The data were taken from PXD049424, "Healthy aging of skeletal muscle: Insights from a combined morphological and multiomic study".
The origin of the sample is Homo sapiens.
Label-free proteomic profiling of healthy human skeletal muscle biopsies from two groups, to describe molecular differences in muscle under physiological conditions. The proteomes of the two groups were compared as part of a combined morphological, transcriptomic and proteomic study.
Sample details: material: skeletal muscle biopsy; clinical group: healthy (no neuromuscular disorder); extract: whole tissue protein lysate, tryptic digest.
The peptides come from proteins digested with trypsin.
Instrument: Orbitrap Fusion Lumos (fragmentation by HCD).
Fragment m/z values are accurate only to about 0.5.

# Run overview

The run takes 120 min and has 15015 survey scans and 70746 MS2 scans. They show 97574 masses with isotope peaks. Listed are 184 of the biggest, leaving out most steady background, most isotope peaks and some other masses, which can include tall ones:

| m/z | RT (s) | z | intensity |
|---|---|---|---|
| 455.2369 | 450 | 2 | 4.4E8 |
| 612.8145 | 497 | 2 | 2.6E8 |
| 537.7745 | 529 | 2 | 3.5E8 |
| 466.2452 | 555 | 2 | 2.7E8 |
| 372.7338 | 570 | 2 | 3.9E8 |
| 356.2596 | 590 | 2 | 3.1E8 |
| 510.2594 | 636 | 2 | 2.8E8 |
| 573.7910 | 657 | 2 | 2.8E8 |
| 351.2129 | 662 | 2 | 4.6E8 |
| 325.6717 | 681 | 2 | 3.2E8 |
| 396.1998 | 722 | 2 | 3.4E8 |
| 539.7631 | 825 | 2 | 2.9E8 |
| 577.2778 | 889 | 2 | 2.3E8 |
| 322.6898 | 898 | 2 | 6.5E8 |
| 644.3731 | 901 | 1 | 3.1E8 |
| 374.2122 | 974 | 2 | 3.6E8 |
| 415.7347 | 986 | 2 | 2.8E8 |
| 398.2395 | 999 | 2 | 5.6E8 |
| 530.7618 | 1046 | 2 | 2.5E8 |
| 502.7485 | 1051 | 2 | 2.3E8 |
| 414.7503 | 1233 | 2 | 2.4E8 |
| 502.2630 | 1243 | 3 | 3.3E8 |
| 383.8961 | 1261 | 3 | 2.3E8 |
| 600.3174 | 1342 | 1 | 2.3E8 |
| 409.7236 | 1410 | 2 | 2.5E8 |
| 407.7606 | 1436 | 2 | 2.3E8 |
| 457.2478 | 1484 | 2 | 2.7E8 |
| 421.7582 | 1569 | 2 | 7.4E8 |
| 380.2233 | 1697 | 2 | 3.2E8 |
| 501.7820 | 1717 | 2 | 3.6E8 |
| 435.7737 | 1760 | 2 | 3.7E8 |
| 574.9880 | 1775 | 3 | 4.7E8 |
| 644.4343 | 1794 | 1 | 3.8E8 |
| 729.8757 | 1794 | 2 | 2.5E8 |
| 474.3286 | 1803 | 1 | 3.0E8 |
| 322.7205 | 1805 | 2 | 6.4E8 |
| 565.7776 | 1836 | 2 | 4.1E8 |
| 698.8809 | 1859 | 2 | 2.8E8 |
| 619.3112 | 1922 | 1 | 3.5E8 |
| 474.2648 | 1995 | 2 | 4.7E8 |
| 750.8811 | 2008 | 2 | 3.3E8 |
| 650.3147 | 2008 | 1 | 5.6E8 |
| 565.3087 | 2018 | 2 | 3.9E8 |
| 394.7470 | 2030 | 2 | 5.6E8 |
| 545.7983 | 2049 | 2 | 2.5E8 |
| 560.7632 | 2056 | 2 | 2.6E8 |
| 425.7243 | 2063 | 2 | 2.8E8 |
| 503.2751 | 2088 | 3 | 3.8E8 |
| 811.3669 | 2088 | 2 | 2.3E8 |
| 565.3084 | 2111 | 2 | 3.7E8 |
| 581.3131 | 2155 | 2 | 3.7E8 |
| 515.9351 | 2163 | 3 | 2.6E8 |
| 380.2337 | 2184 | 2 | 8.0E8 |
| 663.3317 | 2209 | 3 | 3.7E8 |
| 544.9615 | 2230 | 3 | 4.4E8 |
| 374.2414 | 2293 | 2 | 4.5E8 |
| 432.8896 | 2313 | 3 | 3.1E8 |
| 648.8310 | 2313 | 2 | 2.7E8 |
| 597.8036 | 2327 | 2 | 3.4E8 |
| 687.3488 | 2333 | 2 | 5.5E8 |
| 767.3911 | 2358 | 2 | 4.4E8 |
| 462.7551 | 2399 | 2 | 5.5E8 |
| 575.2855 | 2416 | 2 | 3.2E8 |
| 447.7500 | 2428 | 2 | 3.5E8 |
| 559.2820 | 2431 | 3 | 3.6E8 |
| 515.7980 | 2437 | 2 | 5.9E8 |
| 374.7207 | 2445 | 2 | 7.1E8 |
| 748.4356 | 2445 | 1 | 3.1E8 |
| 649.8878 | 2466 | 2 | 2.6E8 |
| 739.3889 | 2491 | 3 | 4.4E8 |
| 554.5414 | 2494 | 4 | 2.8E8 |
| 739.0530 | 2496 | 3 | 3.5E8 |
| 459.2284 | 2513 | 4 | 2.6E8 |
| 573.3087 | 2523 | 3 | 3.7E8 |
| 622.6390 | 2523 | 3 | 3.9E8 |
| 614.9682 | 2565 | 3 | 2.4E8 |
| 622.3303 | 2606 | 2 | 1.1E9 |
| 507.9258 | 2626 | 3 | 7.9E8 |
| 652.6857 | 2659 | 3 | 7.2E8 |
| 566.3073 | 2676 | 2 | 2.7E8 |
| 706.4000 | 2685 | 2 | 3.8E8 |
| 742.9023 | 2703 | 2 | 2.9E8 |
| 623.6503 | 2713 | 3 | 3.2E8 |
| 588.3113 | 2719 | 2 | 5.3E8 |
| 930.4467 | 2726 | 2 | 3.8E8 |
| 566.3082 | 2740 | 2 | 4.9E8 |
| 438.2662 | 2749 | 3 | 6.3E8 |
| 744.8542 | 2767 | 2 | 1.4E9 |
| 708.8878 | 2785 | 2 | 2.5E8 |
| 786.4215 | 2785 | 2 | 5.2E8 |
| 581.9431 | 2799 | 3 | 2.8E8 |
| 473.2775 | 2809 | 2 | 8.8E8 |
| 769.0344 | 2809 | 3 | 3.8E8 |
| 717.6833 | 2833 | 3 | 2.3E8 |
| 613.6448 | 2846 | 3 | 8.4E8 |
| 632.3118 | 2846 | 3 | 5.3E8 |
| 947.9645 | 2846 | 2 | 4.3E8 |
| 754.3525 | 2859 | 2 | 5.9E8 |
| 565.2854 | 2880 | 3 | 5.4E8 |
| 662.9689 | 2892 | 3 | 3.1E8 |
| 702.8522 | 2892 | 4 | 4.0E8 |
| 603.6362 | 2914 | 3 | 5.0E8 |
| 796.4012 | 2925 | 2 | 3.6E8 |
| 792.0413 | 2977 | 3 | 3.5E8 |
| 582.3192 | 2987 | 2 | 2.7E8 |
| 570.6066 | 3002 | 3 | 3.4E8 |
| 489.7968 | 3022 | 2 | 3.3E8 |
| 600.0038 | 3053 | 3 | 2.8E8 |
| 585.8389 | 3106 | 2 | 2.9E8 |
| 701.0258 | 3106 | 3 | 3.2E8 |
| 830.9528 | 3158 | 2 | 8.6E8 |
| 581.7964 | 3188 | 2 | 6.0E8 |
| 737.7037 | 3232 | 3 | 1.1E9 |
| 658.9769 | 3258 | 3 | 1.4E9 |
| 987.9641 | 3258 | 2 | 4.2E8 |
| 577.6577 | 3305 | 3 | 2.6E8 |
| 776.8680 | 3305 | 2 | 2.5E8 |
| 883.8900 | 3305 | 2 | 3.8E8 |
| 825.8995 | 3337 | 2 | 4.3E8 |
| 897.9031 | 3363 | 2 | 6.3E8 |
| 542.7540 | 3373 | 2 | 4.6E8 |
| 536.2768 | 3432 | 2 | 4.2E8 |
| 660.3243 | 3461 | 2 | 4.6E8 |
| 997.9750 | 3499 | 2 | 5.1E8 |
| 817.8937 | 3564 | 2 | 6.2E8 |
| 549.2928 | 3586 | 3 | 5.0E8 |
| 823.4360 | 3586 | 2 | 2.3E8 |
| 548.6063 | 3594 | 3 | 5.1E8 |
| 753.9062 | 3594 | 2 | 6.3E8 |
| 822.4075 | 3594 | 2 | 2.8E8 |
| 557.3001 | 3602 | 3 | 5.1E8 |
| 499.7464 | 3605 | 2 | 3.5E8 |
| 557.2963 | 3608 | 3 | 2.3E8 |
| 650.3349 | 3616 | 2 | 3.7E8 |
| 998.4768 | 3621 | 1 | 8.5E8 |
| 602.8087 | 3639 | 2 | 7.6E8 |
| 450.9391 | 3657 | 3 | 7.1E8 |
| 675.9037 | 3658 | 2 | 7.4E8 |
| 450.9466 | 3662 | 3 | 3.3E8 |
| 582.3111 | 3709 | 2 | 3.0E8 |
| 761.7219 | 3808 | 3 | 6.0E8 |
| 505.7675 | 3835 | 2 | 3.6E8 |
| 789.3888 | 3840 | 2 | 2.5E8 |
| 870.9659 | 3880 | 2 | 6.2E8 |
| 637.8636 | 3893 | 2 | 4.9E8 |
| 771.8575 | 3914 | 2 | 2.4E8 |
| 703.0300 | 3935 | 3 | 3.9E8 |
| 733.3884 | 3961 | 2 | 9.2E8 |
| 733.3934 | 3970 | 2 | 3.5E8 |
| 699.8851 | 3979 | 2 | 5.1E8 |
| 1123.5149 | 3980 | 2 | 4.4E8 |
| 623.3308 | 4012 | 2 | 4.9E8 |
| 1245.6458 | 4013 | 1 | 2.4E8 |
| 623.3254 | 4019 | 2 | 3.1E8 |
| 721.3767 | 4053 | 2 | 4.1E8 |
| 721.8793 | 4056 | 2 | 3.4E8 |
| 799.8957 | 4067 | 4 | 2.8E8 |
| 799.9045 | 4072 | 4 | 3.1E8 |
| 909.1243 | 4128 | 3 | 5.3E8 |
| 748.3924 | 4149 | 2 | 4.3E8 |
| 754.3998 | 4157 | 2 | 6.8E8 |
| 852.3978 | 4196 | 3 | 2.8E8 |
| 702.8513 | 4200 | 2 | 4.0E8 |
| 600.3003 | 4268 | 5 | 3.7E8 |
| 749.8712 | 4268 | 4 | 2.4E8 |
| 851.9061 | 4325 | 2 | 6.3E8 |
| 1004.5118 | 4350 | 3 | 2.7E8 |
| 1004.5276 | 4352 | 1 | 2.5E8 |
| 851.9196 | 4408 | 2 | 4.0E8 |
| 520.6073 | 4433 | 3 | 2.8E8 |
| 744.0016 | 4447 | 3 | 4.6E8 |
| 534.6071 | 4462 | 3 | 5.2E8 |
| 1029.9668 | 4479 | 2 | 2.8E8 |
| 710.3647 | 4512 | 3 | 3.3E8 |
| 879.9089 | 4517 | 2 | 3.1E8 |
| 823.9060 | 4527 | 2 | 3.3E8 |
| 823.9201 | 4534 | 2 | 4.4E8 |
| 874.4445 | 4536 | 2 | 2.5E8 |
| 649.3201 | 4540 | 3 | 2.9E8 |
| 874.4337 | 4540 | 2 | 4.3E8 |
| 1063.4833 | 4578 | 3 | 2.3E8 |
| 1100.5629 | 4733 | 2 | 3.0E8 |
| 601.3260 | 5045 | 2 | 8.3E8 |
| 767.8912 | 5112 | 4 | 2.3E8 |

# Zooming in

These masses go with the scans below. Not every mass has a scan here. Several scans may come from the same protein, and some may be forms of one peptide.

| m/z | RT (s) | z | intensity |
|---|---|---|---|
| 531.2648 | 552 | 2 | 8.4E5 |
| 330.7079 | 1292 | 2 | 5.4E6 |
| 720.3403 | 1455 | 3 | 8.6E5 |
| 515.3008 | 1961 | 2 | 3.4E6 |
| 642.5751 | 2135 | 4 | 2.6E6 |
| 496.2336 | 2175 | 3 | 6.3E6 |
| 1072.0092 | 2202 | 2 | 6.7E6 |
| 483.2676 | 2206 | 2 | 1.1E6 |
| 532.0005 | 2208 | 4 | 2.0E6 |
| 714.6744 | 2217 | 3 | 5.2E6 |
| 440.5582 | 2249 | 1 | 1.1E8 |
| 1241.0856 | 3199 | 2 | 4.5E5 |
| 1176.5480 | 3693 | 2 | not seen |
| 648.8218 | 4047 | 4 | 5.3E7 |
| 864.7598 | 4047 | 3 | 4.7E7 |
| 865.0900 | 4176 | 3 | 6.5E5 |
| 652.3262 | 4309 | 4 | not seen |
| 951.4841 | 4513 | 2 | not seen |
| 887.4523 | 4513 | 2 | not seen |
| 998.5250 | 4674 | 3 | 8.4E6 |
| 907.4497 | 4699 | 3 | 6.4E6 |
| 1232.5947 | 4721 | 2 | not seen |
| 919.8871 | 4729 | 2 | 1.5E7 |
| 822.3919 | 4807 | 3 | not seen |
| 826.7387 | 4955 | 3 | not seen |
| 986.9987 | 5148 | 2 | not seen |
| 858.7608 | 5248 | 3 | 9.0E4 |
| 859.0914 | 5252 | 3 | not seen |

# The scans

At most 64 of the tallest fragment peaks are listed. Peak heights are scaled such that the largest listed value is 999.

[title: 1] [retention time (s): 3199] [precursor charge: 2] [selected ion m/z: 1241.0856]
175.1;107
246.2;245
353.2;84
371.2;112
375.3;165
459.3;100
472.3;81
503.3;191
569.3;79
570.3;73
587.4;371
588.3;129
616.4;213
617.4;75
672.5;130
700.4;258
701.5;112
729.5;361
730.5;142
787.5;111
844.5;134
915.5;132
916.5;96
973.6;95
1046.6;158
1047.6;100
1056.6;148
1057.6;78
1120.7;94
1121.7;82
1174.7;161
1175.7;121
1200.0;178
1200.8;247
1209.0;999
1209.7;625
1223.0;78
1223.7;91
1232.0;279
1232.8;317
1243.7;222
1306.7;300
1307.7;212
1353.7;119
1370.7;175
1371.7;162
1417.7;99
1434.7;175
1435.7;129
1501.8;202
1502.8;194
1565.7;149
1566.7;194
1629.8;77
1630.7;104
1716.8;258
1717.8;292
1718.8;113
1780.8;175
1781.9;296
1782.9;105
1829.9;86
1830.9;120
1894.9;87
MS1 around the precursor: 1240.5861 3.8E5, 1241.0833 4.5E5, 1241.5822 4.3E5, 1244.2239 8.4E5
Candidates:
- KLETDISQMQGEM(ox)EDILQEAR with an M+1 precursor [leaning]
- KLETDISQ(deam)MQGEM(ox)EDILQEAR [doubtful]
- KLETDISQMQ(deam)GEM(ox)EDILQEAR [doubtful]
Assigned peaks (top candidate): y1 (175.1); y2 (246.2); b3-H2O (353.2); b3 (371.2); y3 (375.3); b4 (472.3); y4 (503.3); b5-H2O (569.3); b5 (587.4); b5 isotope (588.3); y5 (616.4); y5 isotope (617.4); a6 (672.5); b6 (700.4); b6 isotope (701.5); y6 (729.5); y6 isotope (730.5); b7 (787.5); y7 (844.5); b8 (915.5); b8 isotope (916.5); y8 (973.6); b9 (1046.6); b9 isotope (1047.6); y9 (1120.7); y9 isotope (1121.7); b10 (1174.7); b10 isotope (1175.7); y11 (1306.7); y11 isotope (1307.7); y12-NH3 (1417.7); y12 (1434.7); y12 isotope (1435.7); y13 (1565.7); y15 (1780.8)

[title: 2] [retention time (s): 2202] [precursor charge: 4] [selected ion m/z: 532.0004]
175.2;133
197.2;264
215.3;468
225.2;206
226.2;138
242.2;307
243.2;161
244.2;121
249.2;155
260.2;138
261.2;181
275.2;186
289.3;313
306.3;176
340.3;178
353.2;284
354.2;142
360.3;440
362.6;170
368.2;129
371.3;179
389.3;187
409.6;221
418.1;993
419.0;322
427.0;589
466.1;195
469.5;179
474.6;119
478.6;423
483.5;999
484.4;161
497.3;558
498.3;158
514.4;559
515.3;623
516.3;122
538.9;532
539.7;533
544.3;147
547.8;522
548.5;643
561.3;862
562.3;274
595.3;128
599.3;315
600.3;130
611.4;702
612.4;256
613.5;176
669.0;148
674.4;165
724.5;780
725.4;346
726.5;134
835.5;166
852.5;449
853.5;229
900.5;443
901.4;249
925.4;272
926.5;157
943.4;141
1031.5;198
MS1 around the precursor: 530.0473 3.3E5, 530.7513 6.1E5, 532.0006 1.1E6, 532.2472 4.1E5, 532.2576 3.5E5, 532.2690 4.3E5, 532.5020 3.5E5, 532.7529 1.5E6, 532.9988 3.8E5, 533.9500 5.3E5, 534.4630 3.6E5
Candidates:
- KMEGDLN(-nh3)EMEIQLNHANR [leaning]
Assigned peaks: y1 (175.2); b2-H2O (242.2); y4 2+ (249.2); b2 (260.2); y2 (289.3); y5 2+ (306.3); y3 (360.3); b3-H2O (371.3); b3 (389.3); y10 3+ (409.6); y7 2+ (427.0); y8 2+ (483.5); y4 (497.3); y4 isotope (498.3); y9 2+ (547.8); b5 (561.3); b5 isotope (562.3); y5 (611.4); y5 isotope (612.4); y11-H2O 2+ (669.0); b6 (674.4); y6 (724.5); y6 isotope (725.4); y7-NH3 (835.5); y7 (852.5); y7 isotope (853.5); b8 (900.5); b8 isotope (901.4); b9 (1031.5)

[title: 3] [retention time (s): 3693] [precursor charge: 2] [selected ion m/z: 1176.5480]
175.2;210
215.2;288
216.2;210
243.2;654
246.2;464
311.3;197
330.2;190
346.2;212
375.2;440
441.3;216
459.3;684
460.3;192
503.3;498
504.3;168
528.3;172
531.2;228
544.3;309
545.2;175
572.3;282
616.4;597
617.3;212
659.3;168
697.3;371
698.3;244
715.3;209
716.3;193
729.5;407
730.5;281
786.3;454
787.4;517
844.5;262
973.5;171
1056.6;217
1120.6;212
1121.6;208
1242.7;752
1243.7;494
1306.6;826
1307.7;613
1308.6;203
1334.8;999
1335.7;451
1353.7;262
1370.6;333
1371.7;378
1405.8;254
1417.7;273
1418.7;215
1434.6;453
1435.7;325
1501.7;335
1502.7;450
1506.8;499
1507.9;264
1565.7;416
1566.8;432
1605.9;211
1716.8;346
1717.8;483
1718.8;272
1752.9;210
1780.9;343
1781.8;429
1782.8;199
Candidates:
- LETDISQMQGEM(ox)EDILQEAR [fairly confident]
Assigned peaks: y1 (175.2); a2 (215.2); b2 (243.2); y2 (246.2); y3 (375.2); b4-H2O (441.3); b4 (459.3); b4 isotope (460.3); y4 (503.3); y4 isotope (504.3); a5 (544.3); b5 (572.3); y5 (616.4); y5 isotope (617.3); b6 (659.3); y6 (729.5); b7 (787.4); y7 (844.5); y8 (973.5); y9 (1120.6); y11 (1306.6); y11 isotope (1307.7); y12-NH3 (1417.7); y12-NH3 isotope (1418.7); y12 (1434.6); y12 isotope (1435.7); y13 (1565.7); y13 isotope (1566.8); y15 (1780.9); y15 isotope (1781.8)

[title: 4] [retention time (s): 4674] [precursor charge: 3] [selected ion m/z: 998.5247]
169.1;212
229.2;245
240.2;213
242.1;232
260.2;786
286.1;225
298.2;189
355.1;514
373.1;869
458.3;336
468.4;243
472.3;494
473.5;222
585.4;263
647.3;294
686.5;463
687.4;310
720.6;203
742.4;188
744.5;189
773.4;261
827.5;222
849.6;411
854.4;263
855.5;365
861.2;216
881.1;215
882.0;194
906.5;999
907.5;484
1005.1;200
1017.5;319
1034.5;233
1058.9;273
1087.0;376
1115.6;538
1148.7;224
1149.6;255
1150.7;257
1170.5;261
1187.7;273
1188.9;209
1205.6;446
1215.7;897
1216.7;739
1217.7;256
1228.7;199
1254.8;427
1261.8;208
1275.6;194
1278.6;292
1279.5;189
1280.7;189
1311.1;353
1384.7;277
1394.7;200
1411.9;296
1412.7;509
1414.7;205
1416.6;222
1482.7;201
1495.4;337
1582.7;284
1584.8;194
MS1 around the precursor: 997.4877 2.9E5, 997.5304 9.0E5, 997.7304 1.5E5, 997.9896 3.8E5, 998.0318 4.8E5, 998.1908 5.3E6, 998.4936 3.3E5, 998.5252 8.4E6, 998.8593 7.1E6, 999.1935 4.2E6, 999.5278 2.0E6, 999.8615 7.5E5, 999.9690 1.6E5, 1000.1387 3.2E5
Candidates:
- IDGSLVIRPYTPVTSDEDQGYVDLVIK with an M+1 precursor [tentative]
- IDGSLVIRPYTPVTSDEDQ(deam)GYVDLVIK [doubtful]
Assigned peaks (top candidate): b2 (229.2); y2-H2O (242.1); y2 (260.2); b3 (286.1); b4-H2O (355.1); b4 (373.1); b5-H2O (468.4); y4 (472.3); b6 (585.4); y6 (686.5); y7 (849.6); b8 (854.4); y8 (906.5); y8 isotope (907.5); y9 (1034.5); y10 (1149.6); a11 (1187.7); b11 (1215.7); b11 isotope (1216.7); y11 (1278.6); y11 isotope (1279.5); y23 2+ (1311.1); b13 (1411.9); b26-H2O 2+ (1414.7)

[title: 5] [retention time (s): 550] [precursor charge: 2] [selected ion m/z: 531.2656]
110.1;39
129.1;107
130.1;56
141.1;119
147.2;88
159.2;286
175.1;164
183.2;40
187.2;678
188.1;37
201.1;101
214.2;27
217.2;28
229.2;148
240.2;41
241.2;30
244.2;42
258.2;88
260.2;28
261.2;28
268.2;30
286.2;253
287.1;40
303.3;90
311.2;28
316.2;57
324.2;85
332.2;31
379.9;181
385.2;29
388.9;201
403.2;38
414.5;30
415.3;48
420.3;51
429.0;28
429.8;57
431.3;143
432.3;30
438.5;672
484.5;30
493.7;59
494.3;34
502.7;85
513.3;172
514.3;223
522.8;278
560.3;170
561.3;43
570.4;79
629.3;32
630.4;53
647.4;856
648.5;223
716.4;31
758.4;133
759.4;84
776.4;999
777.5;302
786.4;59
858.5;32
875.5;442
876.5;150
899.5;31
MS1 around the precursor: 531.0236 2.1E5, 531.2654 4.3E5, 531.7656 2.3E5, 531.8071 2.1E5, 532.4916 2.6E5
Candidates:
- GEVESEQKR [confident]
Assigned peaks: a2 (159.2); y1 (175.1); b2 (187.2); a3 (258.2); b3-H2O (268.2); b3 (286.2); y2 (303.3); y5 2+ (324.2); y6-H2O 2+ (379.9); y6 2+ (388.9); b4 (415.3); y3 (431.3); y3 isotope (432.3); y7 2+ (438.5); y4 (560.3); y4 isotope (561.3); y5-NH3 (630.4); y5 (647.4); y5 isotope (648.5); y6-H2O (758.4); y6 (776.4); y6 isotope (777.5); y7-NH3 (858.5); y7 (875.5); y7 isotope (876.5)

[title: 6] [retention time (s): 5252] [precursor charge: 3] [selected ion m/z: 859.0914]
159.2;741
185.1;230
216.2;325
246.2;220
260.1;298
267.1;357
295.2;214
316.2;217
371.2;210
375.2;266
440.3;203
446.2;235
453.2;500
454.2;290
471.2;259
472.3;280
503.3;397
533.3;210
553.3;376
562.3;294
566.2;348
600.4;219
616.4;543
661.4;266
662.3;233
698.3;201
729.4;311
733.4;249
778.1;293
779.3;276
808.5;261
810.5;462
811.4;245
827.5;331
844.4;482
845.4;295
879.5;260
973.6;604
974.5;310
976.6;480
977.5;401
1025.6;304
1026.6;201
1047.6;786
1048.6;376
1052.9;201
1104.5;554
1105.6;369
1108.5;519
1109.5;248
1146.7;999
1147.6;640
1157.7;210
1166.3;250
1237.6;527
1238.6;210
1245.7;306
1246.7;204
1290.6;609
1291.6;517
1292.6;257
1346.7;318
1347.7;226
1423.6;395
Candidates: none found

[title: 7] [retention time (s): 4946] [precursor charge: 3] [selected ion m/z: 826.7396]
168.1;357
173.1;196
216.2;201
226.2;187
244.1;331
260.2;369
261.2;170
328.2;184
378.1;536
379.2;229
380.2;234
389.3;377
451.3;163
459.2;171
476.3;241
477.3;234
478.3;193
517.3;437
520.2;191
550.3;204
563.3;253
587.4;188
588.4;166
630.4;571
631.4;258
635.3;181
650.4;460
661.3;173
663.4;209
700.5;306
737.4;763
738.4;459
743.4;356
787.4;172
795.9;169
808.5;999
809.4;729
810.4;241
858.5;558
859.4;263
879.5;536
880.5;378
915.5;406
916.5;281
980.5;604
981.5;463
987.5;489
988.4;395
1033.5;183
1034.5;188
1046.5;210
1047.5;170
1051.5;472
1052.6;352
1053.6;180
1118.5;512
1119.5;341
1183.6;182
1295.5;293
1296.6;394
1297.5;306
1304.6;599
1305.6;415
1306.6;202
Candidates:
- KLETDISQMQGEMEDILQEAR(me) [leaning]
- KLETDISQMQGEMEDILQE(me)AR [doubtful]
Assigned peaks (top candidate): y2 (260.2); y3 (389.3); y4 (517.3); b5 (587.4); y5 (630.4); y5 isotope (631.4); b6 (700.5); b13-H2O 2+ (737.4); y6 (743.4); b7 (787.4); y7 (858.5); y7 isotope (859.4); b8 (915.5); b8 isotope (916.5); y8 (987.5); b9 (1046.5); b9 isotope (1047.5); y9 (1118.5); y9 isotope (1119.5); y11 (1304.6); y11 isotope (1305.6)

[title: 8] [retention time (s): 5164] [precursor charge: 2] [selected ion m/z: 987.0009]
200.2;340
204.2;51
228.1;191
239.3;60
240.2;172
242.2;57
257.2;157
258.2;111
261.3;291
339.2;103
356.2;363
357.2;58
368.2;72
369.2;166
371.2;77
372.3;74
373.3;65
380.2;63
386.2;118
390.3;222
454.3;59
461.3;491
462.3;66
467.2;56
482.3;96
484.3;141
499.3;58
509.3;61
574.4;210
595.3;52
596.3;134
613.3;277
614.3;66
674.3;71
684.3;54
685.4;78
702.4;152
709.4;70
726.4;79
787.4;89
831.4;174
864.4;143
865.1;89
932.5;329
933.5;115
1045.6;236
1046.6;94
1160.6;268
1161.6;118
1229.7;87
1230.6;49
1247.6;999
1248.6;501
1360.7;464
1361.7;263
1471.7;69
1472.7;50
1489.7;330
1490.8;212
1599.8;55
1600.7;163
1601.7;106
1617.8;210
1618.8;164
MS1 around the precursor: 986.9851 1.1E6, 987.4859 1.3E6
Candidates:
- NLQQEISDLTEQIAEGGK [fairly confident]
Assigned peaks: a2 (200.2); y2 (204.2); b2 (228.1); y3 (261.3); b3-NH3 (339.2); b3 (356.2); b3 isotope (357.2); y4 (390.3); y5 (461.3); y5 isotope (462.3); b4-NH3 (467.2); b4 (484.3); y6 (574.4); b5-H2O (595.3); b5-NH3 (596.3); b5 (613.3); b5 isotope (614.3); y7-H2O (684.3); y7-NH3 (685.4); y7 (702.4); b6-NH3 (709.4); b6 (726.4); y8 (831.4); y16-H2O 2+ (864.4); y9 (932.5); y9 isotope (933.5); y10 (1045.6); y10 isotope (1046.6); y11 (1160.6); y11 isotope (1161.6); y12-H2O (1229.7); y12 (1247.6); y12 isotope (1248.6); y13 (1360.7); y13 isotope (1361.7); y14-H2O (1471.7); y14 (1489.7); y14 isotope (1490.8); y15-H2O (1599.8); y15-NH3 (1600.7); y15-NH3 isotope (1601.7); y15 (1617.8); y15 isotope (1618.8)

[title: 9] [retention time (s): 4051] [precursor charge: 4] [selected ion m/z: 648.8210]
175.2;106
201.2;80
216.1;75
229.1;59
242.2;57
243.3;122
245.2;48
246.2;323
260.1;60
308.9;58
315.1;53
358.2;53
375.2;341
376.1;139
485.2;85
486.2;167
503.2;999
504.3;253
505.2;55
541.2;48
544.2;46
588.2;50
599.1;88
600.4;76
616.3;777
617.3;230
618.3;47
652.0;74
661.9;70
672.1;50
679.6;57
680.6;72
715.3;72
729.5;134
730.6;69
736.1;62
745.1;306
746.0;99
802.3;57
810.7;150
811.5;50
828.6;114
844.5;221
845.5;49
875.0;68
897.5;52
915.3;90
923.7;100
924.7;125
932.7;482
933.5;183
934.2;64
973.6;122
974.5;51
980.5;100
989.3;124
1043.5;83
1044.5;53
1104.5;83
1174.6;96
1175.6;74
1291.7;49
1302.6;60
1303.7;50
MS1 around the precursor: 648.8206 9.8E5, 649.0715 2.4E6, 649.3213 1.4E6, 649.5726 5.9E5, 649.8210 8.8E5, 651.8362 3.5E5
Against scan 3, this peptide measures about 240.17 Da heavier. The peaks in common include that scan's y1, y2, y3, y4, y5, y6, y7 and y8.
Candidates:
- KKLETDISQMQGEMEDILQEAR [confident]
Assigned peaks: y1 (175.2); y2 (246.2); y5 2+ (308.9); y3 (375.2); y4-H2O (485.2); y4-NH3 (486.2); y4 (503.2); y4 isotope (504.3); y5 (616.3); y5 isotope (617.3); b11 2+ (652.0); b12 2+ (680.6); b6 (715.3); y6 (729.5); y6 isotope (730.6); b13 2+ (745.1); b14 2+ (810.7); b7 (828.6); y7 (844.5); y7 isotope (845.5); b15 2+ (875.0); b8-H2O (897.5); b16-H2O 2+ (923.7); b16 2+ (932.7); y8 (973.6); y8 isotope (974.5); b17 2+ (989.3); b9 (1043.5); b9 isotope (1044.5); y9 (1104.5); b10 (1174.6); b10 isotope (1175.6); b11 (1302.6); b11 isotope (1303.7)

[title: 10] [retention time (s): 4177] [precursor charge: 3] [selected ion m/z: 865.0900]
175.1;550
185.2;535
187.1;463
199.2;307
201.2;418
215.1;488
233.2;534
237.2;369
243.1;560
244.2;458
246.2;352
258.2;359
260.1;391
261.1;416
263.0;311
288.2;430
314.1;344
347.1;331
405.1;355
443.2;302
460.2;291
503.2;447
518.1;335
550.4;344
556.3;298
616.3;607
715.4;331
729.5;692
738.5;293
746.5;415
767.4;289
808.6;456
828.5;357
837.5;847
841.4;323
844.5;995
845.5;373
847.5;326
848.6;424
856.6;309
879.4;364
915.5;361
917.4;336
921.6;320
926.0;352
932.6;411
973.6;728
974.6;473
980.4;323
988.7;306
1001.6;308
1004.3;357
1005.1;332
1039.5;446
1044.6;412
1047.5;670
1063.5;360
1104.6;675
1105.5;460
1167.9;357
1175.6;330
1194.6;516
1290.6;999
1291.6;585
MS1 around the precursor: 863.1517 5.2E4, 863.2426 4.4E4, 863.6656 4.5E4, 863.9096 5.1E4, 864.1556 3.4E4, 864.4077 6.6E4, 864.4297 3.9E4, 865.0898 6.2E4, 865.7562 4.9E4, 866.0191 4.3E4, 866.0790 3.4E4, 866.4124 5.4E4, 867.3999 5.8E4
Compared with scan 9, the neutral mass is about 0.99 Da heavier. The peaks in common include scan 9's y1, y2, y4, y5, y6, y7, y8 and y9.
Candidates:
- KKLETDISQ(deam)MQGEMEDILQEAR [leaning]
- KKLETDISQMQGEMEDILQEAR with an M+1 precursor [doubtful]
Assigned peaks (top candidate): y1 (175.1); y2 (246.2); y4 (503.2); y5 (616.3); b6 (715.4); y6 (729.5); b7 (828.5); y7 (844.5); y7 isotope (845.5); b8 (915.5); y8 (973.6); y8 isotope (974.6); b9 (1044.6); y9 (1104.6); y9 isotope (1105.5); b10 (1175.6); y11 (1290.6); y11 isotope (1291.6)

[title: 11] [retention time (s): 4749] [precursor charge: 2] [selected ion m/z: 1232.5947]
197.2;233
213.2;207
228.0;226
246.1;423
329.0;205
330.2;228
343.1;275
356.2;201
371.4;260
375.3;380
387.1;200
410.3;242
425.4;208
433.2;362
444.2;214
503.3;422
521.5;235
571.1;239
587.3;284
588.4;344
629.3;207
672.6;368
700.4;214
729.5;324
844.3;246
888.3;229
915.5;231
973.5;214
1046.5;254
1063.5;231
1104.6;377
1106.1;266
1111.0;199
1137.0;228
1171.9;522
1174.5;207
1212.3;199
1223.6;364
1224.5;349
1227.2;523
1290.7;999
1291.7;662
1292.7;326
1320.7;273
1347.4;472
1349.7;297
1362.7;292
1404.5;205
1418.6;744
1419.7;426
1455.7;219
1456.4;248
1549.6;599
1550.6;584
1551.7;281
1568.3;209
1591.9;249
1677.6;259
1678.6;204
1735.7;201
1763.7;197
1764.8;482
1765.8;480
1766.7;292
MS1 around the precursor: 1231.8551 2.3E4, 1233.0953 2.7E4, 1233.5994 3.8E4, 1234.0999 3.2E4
Relative to scan 9, this peptide measures about 128.08 Da lighter. Shared peaks include scan 9's y2, y3, y4, y6, y7, y8 and y9. Moved by the same mass: scan 9's b6 to 587.3 (b5 here), b7 to 700.4 (b6 here), b9 to 915.5 (b8 here), b10 to 1046.5 (b9 here), b11 to 1174.5 (b10 here).
Candidates:
- KLETDISQMQGEMEDILQEAR [confident]
Assigned peaks: y2-H2O (228.0); y2 (246.1); a3 (343.1); b3 (371.4); y3 (375.3); a4 (444.2); y4 (503.3); b5 (587.3); b6 (700.4); y6 (729.5); y7 (844.3); b8 (915.5); y8 (973.5); b9 (1046.5); y9 (1104.6); b10 (1174.5); precursor-H2O 2+ (1223.6); y11 (1290.7); y11 isotope (1291.7); y12 (1418.6); y12 isotope (1419.7); y13 (1549.6); y13 isotope (1550.6); y14 (1677.6); y14 isotope (1678.6); b15 (1735.7); y15 (1764.8); y15 isotope (1765.8)

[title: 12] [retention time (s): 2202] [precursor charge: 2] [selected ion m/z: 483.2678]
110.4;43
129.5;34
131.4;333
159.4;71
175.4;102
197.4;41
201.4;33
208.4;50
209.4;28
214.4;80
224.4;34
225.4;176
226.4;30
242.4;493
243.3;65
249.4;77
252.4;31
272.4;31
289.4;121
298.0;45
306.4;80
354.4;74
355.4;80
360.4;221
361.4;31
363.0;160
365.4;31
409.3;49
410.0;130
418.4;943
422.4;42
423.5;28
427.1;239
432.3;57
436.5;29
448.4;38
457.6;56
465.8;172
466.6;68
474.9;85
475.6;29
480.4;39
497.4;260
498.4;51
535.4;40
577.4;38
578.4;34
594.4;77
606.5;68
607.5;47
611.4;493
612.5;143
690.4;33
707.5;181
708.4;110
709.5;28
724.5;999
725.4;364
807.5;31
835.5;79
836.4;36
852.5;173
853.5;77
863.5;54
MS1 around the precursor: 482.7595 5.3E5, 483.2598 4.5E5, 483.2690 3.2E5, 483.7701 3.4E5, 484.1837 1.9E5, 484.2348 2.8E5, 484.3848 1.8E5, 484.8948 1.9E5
Candidates:
- IQLNHANR [confident]
Assigned peaks: y1 (175.4); a2 (214.4); b2-H2O (224.4); b2-NH3 (225.4); b2 (242.4); y2-NH3 (272.4); y2 (289.4); b3 (355.4); y3 (360.4); y3 isotope (361.4); y6 2+ (363.0); y7 2+ (427.1); y4-NH3 (480.4); y4 (497.4); y4 isotope (498.4); y5-NH3 (594.4); b5 (606.5); y5 (611.4); y5 isotope (612.5); y6-NH3 (707.5); y6 (724.5); y6 isotope (725.4); y7 (852.5); y7 isotope (853.5)

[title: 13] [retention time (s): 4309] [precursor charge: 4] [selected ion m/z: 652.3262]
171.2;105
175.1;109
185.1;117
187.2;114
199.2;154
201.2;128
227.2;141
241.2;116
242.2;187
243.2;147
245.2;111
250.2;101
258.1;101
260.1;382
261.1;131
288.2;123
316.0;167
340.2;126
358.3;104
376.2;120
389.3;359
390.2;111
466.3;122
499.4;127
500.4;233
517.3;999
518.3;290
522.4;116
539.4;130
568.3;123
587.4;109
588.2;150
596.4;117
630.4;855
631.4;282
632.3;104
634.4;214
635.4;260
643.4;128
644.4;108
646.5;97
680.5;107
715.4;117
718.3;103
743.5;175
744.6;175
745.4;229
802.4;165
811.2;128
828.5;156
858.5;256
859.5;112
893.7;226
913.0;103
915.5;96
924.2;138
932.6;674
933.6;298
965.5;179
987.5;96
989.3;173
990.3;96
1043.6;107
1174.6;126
Relative to scan 9, the neutral mass is about 14.02 Da heavier. Recurring here: that scan's b6, b7, b9, b10, b12 2+, b16 2+ and b17 2+. Shifted by that mass: that scan's y2 to 260.1, y3 to 389.3, y4 to 517.3, y5 to 630.4, y6 to 743.5.
Candidates:
- KKLETDISQMQGEMEDILQEAR(me) [leaning]
- KKLETDISQMQGEMEDILQE(me)AR [doubtful]
Assigned peaks (top candidate): y1-H2O (171.2); y2-H2O (242.2); b4 2+ (250.2); y2 (260.1); b6 2+ (358.3); y3 (389.3); y3 isotope (390.2); b4 (499.4); y4 (517.3); y4 isotope (518.3); b9 2+ (522.4); y5 (630.4); y5 isotope (631.4); b12 2+ (680.5); b6 (715.4); y6 (743.5); b7 (828.5); y7 (858.5); y7 isotope (859.5); b8 (915.5); b16 2+ (932.6); y8 (987.5); b17 2+ (989.3); b9 (1043.6); b10 (1174.6)

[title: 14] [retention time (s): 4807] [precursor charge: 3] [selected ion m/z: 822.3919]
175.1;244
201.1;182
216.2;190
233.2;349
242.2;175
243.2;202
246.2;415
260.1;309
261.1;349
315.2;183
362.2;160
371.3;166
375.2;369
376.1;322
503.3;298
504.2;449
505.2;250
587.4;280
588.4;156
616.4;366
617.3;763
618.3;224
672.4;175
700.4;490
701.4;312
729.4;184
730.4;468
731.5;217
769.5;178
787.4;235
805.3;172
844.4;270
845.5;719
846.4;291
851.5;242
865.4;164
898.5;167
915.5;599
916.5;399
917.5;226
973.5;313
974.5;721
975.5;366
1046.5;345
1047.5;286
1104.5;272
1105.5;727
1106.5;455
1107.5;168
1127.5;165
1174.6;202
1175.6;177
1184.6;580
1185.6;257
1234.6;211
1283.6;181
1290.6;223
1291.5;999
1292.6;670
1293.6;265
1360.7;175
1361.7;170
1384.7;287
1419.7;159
Compared with scan 11, the neutral mass is about 0.98 Da heavier. The peaks in common include scan 11's b3, b5, b6, b8, b9, b10, y2 and y3.
Candidates:
- KLETDISQMQGEMEDILQ(deam)EAR [confident]
Assigned peaks: y1 (175.1); b2 (242.2); y2 (246.2); b3 (371.3); y3 (375.2); y4 (504.2); b5 (587.4); b11 2+ (616.4); y5 (617.3); y5 isotope (618.3); b6 (700.4); y6 (730.4); y6 isotope (731.5); b7-H2O (769.5); b7 (787.4); y7 (845.5); y7 isotope (846.4); b8-NH3 (898.5); b8 (915.5); b8 isotope (916.5); y8 (974.5); y8 isotope (975.5); b9 (1046.5); b9 isotope (1047.5); y9 (1105.5); y9 isotope (1106.5); b10 (1174.6); b10 isotope (1175.6); y10 (1234.6); y11 (1291.5); y11 isotope (1292.6); b12 (1360.7); b12 isotope (1361.7); y12 (1419.7)

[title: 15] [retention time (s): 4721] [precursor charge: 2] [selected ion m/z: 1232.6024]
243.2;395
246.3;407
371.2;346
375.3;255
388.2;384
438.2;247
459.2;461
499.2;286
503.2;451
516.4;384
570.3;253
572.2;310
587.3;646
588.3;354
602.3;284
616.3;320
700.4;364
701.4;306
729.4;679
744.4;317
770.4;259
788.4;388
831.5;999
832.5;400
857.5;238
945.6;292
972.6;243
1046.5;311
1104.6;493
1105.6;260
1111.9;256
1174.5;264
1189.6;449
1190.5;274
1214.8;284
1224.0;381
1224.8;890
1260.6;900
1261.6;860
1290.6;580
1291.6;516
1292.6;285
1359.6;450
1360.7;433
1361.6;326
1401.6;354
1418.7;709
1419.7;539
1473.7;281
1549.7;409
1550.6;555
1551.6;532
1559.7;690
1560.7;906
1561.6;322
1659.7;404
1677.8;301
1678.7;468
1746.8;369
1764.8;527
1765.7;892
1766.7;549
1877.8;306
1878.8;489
The same precursor as scan 11 and at about the same time. The peaks in common include that scan's y4, y6, y9, y11, y12, y13, y14 and y15.
Candidates:
- KLETDISQMQGEMEDILQEAR [fairly confident]
Assigned peaks: y2 (246.3); b3 (371.2); y3 (375.3); y4 (503.2); b5-NH3 (570.3); b5 (587.3); y5 (616.3); b6 (700.4); y6 (729.4); b7-NH3 (770.4); b17-H2O 2+ (972.6); b9 (1046.5); y9 (1104.6); y9 isotope (1105.6); y19 2+ (1111.9); b10 (1174.5); y11 (1290.6); y11 isotope (1291.6); y12 (1418.7); y12 isotope (1419.7); b13-H2O (1473.7); y13 (1549.7); y14 (1677.8); y15 (1764.8); y16 (1877.8)

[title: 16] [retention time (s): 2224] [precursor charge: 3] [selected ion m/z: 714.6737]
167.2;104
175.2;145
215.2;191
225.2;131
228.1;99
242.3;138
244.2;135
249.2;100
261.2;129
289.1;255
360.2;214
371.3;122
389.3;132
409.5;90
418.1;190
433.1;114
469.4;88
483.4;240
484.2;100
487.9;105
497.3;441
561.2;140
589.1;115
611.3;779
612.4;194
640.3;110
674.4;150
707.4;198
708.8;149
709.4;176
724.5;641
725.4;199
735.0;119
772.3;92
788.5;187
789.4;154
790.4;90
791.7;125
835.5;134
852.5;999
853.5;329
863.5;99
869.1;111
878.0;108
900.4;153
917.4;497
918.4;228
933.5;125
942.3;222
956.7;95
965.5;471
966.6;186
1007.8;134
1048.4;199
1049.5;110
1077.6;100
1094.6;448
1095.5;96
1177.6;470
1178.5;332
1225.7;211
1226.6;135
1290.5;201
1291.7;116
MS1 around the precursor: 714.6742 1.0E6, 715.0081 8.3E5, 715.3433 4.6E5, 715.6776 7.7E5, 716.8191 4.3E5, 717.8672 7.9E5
Relative to scan 12, this peptide measures about 1176.48 Da heavier. Recurring here: scan 12's y1, y2, y3, y4, y5, y6 and y7.
Candidates:
- KMEGDLNEMEIQLNHANR [confident]
Assigned peaks: y1 (175.2); y4 2+ (249.2); y2 (289.1); y3 (360.2); b3-H2O (371.3); b3 (389.3); y10 3+ (409.5); y8 2+ (483.4); y4 (497.3); b5 (561.2); y5 (611.3); y5 isotope (612.4); b6 (674.4); y6-NH3 (707.4); precursor-H2O 3+ (708.8); y6 (724.5); y6 isotope (725.4); y12 2+ (735.0); b7 (788.5); y13 2+ (791.7); y7 (852.5); y7 isotope (853.5); b8-NH3 (900.4); b8 (917.4); b8 isotope (918.4); y16 2+ (942.3); y8 (965.5); y8 isotope (966.6); y17 2+ (1007.8); b9 (1048.4); b9 isotope (1049.5); y9-NH3 (1077.6); y9 (1094.6); y9 isotope (1095.5); b10 (1177.6); b10 isotope (1178.5); y10 (1225.7); y10 isotope (1226.6); b11 (1290.5); b11 isotope (1291.7)

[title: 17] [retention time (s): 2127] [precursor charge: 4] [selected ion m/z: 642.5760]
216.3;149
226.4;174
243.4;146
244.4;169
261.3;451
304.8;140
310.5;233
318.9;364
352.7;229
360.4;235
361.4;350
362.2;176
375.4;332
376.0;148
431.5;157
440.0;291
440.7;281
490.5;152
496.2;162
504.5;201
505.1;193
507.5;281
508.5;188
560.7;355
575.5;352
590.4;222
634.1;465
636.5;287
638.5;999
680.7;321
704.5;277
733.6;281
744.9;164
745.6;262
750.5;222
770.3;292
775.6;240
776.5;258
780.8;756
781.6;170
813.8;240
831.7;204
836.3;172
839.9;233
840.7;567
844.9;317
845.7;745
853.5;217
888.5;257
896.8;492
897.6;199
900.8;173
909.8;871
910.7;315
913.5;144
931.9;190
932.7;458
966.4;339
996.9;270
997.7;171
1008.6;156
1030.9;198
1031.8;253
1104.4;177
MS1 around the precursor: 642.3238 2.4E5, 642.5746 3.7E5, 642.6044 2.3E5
Candidates:
- KLQHELEEAEERADIAESQVNK with an M+1 precursor [fairly confident]
Assigned peaks: y2 (261.3); b5 2+ (318.9); y3 (360.4); b6 2+ (375.4); b7 2+ (440.0); b4-NH3 (490.5); b8 2+ (504.5); b4 (507.5); b14 3+ (560.7); y5 (575.5); b5 (636.5); y12 2+ (680.7); y6 (704.5); y13 2+ (744.9); y7 (775.6); y14 2+ (780.8); y21 3+ (813.8); y15 2+ (844.9); b15 2+ (896.8); y16 2+ (909.8); y17 2+ (966.4); b17 2+ (996.9); y18 2+ (1030.9); b19 2+ (1104.4)

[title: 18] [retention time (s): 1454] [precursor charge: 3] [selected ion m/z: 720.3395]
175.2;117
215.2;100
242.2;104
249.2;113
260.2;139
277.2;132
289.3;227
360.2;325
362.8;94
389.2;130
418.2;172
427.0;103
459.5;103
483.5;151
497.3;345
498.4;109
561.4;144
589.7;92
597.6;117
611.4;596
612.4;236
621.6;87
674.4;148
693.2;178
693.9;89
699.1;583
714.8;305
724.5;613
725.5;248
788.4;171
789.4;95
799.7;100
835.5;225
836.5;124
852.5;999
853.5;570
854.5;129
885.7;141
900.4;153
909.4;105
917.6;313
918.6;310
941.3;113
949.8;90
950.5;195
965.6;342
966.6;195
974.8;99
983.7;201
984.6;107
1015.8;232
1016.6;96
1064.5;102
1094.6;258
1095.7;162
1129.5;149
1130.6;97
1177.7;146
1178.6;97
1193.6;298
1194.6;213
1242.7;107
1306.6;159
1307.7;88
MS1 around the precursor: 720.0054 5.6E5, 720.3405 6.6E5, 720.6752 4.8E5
Candidates:
- KMEGDLNEM(ox)EIQLNHANR with an M+1 precursor [leaning]
- KMEGDLNEM(ox)EIQ(deam)LNHANR [doubtful]
Assigned peaks (top candidate): y1 (175.2); b2-H2O (242.2); y4 2+ (249.2); b2 (260.2); y2 (289.3); y3 (360.2); y6 2+ (362.8); b3 (389.2); y7 2+ (427.0); b8 2+ (459.5); y8 2+ (483.5); y4 (497.3); y4 isotope (498.4); b5 (561.4); b10 2+ (597.6); y5 (611.4); y5 isotope (612.4); y10 2+ (621.6); b6 (674.4); y6 (724.5); y6 isotope (725.5); b7 (788.4); b7 isotope (789.4); y13 2+ (799.7); y7-NH3 (835.5); y7-NH3 isotope (836.5); y7 (852.5); y7 isotope (853.5); y15 2+ (885.7); b8 (917.6); y8 (965.6); y8 isotope (966.6); b17-H2O 2+ (983.7); y17 2+ (1015.8); b9 (1064.5); y9 (1094.6); y9 isotope (1095.7); b10 (1193.6); b10 isotope (1194.6); b11 (1306.6); b11 isotope (1307.7)

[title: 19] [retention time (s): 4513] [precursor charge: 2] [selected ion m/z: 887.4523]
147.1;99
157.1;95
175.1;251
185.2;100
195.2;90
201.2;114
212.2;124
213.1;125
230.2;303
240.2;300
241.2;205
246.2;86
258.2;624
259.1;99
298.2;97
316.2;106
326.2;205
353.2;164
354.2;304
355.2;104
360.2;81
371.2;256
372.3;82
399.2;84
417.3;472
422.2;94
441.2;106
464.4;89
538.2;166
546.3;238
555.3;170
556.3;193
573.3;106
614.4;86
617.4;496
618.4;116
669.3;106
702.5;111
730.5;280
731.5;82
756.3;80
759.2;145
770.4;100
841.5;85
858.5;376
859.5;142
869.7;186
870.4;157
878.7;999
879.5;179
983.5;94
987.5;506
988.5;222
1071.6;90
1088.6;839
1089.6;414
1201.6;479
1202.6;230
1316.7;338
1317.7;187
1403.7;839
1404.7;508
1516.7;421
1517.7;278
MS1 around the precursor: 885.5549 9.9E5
Candidates:
- QEISDLTEQIAEGGKR [confident]
Assigned peaks: y1-H2O (157.1); y1 (175.1); a2 (230.2); b2 (258.2); b3-H2O (353.2); b3-NH3 (354.2); b3-NH3 isotope (355.2); y3 (360.2); b3 (371.2); b3 isotope (372.3); y4-H2O (399.2); y4 (417.3); b4-NH3 (441.2); y5 (546.3); b5-H2O (555.3); b5-NH3 (556.3); b5 (573.3); y6 (617.4); y6 isotope (618.4); b6-NH3 (669.3); y13 2+ (702.5); y7 (730.5); y7 isotope (731.5); y14 2+ (759.2); b7-NH3 (770.4); y8-NH3 (841.5); y8 (858.5); y8 isotope (859.5); precursor-H2O 2+ (878.7); y9 (987.5); y9 isotope (988.5); y10-NH3 (1071.6); y10 (1088.6); y10 isotope (1089.6); y11 (1201.6); y11 isotope (1202.6); y12 (1316.7); y12 isotope (1317.7); y13 (1403.7); y13 isotope (1404.7); y14 (1516.7); y14 isotope (1517.7)

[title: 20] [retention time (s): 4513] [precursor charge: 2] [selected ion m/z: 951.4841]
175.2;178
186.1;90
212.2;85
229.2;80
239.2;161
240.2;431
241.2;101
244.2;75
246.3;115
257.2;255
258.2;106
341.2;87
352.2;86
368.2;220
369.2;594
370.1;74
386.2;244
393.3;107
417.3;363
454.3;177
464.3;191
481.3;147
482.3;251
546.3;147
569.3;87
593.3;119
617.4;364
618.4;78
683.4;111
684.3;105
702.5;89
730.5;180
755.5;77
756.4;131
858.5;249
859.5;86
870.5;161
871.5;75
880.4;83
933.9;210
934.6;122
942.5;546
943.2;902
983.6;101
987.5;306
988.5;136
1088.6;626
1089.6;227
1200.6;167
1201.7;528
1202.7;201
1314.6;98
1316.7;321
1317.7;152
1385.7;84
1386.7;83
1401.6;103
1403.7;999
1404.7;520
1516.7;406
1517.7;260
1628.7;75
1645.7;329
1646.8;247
Compared with scan 19, the neutral mass is about 128.06 Da heavier. The peaks in common include that scan's y8, y9, y10, y11, y12, y13, y13 2+ and y14. Moved by the same mass: scan 19's b2 to 386.2 (b3 here).
Candidates:
- QQEISDLTEQIAEGGKR [confident]
Assigned peaks: y1 (175.2); a2 (229.2); b2-H2O (239.2); b2-NH3 (240.2); b2 (257.2); b3-H2O (368.2); b3-NH3 (369.2); b3-NH3 isotope (370.1); b3 (386.2); y4 (417.3); b4-H2O (481.3); b4-NH3 (482.3); y5 (546.3); b5-NH3 (569.3); y6 (617.4); y6 isotope (618.4); b6-H2O (683.4); y13 2+ (702.5); y7 (730.5); y8 (858.5); y8 isotope (859.5); precursor-H2O 2+ (942.5); y9 (987.5); y9 isotope (988.5); y10 (1088.6); y10 isotope (1089.6); y11 (1201.7); y11 isotope (1202.7); y12 (1316.7); y12 isotope (1317.7); y13-H2O (1385.7); y13 (1403.7); y13 isotope (1404.7); y14 (1516.7); y14 isotope (1517.7); y15-NH3 (1628.7); y15 (1645.7); y15 isotope (1646.8)

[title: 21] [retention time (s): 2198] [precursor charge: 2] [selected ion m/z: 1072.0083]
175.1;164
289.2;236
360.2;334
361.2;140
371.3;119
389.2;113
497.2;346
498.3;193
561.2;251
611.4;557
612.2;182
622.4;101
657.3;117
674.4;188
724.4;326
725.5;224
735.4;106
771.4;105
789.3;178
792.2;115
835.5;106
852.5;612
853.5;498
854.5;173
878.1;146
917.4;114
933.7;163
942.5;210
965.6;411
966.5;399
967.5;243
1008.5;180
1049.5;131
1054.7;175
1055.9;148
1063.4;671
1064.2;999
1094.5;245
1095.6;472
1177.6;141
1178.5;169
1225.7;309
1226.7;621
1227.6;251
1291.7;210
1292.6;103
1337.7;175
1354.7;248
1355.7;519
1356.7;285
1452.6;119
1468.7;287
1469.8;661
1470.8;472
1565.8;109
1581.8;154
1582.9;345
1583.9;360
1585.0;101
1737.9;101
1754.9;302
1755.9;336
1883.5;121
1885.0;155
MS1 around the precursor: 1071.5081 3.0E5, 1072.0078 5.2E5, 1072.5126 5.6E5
Relative to scan 16, the neutral mass is about 1.00 Da heavier. Shared peaks include scan 16's y5, y6, y7, y8, y9, y10, y12 2+ and y16 2+.
Candidates:
- KMEGDLN(deam)EMEIQLNHANR [fairly confident]
Assigned peaks: y1 (175.1); y2 (289.2); y3 (360.2); b3-H2O (371.3); b3 (389.2); y4 (497.2); b5 (561.2); y5 (611.4); y5 isotope (612.2); b6-NH3 (657.3); b6 (674.4); y6 (724.4); y12 2+ (735.4); b7-H2O (771.4); b7 (789.3); y13 2+ (792.2); y7-NH3 (835.5); y7 (852.5); y15 2+ (878.1); y16-H2O 2+ (933.7); y16 2+ (942.5); y8 (965.6); b9 (1049.5); precursor-H2O 2+ (1063.4); y9 (1094.5); b10 (1178.5); y10 (1225.7); b11 (1291.7); b11 isotope (1292.6); y11-NH3 (1337.7); y11 (1354.7); y12 (1469.8); y12 isotope (1470.8); y13-NH3 (1565.8); y13 (1582.9); y13 isotope (1583.9); y15-NH3 (1737.9); y15 (1754.9); y15 isotope (1755.9)

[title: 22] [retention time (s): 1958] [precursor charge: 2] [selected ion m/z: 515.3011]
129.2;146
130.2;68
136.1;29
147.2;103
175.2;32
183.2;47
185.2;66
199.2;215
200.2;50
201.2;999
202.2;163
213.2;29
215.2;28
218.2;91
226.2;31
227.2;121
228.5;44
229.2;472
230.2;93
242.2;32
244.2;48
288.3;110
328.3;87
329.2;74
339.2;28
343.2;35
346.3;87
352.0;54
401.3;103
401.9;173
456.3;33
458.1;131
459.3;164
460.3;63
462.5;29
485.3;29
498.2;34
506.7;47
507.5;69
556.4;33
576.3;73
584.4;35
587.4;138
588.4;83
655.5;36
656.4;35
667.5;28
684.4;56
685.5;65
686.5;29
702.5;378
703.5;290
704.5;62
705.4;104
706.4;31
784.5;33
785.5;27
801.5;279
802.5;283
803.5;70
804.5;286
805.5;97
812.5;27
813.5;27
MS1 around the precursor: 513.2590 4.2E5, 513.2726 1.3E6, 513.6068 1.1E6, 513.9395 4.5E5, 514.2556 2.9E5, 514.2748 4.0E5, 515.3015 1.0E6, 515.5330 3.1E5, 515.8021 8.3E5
Candidates:
- DLVDKLQAK [confident]
Assigned peaks: y1-H2O (129.2); y1 (147.2); a2 (201.2); y2 (218.2); b2 (229.2); b3 (328.3); y3 (346.3); y7 2+ (401.3); y8 2+ (458.1); y4 (459.3); y4 isotope (460.3); y5 (587.4); b6-NH3 (667.5); y6-NH3 (685.5); y6-NH3 isotope (686.5); y6 (702.5); y7 (801.5); b7 (812.5)

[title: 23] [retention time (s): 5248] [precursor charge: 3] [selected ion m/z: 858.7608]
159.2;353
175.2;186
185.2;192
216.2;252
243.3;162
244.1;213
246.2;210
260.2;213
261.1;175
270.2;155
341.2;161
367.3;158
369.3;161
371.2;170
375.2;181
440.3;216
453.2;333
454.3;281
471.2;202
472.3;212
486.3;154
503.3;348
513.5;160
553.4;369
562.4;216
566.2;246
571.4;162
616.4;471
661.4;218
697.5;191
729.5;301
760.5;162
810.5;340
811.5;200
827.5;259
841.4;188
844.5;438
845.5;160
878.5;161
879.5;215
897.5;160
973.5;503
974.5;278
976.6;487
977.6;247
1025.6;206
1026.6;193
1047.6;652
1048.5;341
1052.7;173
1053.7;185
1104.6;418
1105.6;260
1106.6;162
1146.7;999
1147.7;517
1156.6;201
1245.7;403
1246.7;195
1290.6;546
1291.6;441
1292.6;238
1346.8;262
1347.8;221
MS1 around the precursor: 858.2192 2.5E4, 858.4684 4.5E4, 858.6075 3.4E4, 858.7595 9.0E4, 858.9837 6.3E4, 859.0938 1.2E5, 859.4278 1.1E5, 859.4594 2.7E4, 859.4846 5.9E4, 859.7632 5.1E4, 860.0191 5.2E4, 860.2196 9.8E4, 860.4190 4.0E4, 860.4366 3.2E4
Candidates:
- KKLETD(-h2o)ISQMQGEMEDILQEAR [doubtful]
- KKLE(-h2o)TDISQMQGEMEDILQEAR [doubtful]
- KKLET(-h2o)DISQMQGEMEDILQEAR [doubtful]
- KKLETDIS(-h2o)QMQGEMEDILQEAR [doubtful]
Assigned peaks (top candidate): y1 (175.2); y2 (246.2); y3 (375.2); y4-NH3 (486.3); y4 (503.3); b9 2+ (513.5); y5 (616.4); b6 (697.5); y6 (729.5); b7 (810.5); b7 isotope (811.5); y7-NH3 (827.5); y7 (844.5); y7 isotope (845.5); b8-H2O (879.5); b8 (897.5); y8 (973.5); y8 isotope (974.5); b9 (1025.6); y9 (1104.6); y9 isotope (1105.6); b10 (1156.6); y11 (1290.6); y11 isotope (1291.6)

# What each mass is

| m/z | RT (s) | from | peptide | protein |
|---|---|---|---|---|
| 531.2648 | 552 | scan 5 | GEVESEQKR | MYH2 (or a close relative) |
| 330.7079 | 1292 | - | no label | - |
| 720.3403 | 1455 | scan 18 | KMEGDLNEM(ox)EIQLNHANR with an M+1 precursor (uncertain) | MYH2 (or a close relative) |
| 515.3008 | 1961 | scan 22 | DLVDKLQAK | MYH2 (or a close relative) |
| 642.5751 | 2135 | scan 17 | KLQHELEEAEERADIAESQVNK with an M+1 precursor | MYH2 (or a close relative) |
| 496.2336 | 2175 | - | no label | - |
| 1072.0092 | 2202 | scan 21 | KMEGDLN(deam)EMEIQLNHANR | MYH2 (or a close relative) |
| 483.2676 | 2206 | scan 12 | IQLNHANR | MYH2 (or a close relative) |
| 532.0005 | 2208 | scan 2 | KMEGDLN(-nh3)EMEIQLNHANR (uncertain) | MYH2 (or a close relative), if the peptide is right |
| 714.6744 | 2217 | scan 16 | KMEGDLNEMEIQLNHANR | MYH2 (or a close relative) |
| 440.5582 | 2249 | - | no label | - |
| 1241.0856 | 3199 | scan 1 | KLETDISQMQGEM(ox)EDILQEAR with an M+1 precursor (modification uncertain) | MYH2 |
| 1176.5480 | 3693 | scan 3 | LETDISQMQGEM(ox)EDILQEAR | MYH2 |
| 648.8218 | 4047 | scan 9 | KKLETDISQMQGEMEDILQEAR | MYH2 |
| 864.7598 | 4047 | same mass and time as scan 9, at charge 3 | KKLETDISQMQGEMEDILQEAR | MYH2 |
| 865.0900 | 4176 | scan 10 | KKLETDISQ(deam)MQGEMEDILQEAR (uncertain) | MYH2 |
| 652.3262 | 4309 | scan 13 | KKLETDISQMQGEMEDILQEAR(me) (uncertain) | MYH2, if the peptide is right |
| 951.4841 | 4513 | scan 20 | QQEISDLTEQIAEGGKR | MYH2 (or a close relative) |
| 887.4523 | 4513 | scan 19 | QEISDLTEQIAEGGKR | MYH2 (or a close relative) |
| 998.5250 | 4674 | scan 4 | IDGSLVIRPYTPVTSDEDQGYVDLVIK with an M+1 precursor (uncertain) | CYB5R1, if the peptide is right |
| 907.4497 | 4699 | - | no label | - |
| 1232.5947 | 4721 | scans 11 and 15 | KLETDISQMQGEMEDILQEAR | MYH2 |
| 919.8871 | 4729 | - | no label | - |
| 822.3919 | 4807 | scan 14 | KLETDISQMQGEMEDILQ(deam)EAR | MYH2 |
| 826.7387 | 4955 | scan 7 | KLETDISQMQGEMEDILQEAR(me) (site uncertain) | MYH2 |
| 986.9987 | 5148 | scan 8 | NLQQEISDLTEQIAEGGK | MYH2 (or a close relative) |
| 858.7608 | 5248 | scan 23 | KKLETD(-h2o)ISQMQGEMEDILQEAR (only a guess) | MYH2, if the peptide is right |
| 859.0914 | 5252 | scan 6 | no label | - |

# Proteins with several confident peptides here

- Scans 1, 3, 5, 7, 8, 9, 10, 11, 12, 14, 15, 16, 17, 18, 19, 20, 21 and 22: 11 peptides of Myosin-2 (MYH2, Q9UKX2). These scans cover residues 1510-1528, 1623-1640, 1734-1755, 1830-1838, 1872-1880 and 1904-1925 of its 1941 residues. 8 of the peptides could also come from a close relative. Scans 2, 13 and 23 may belong here too.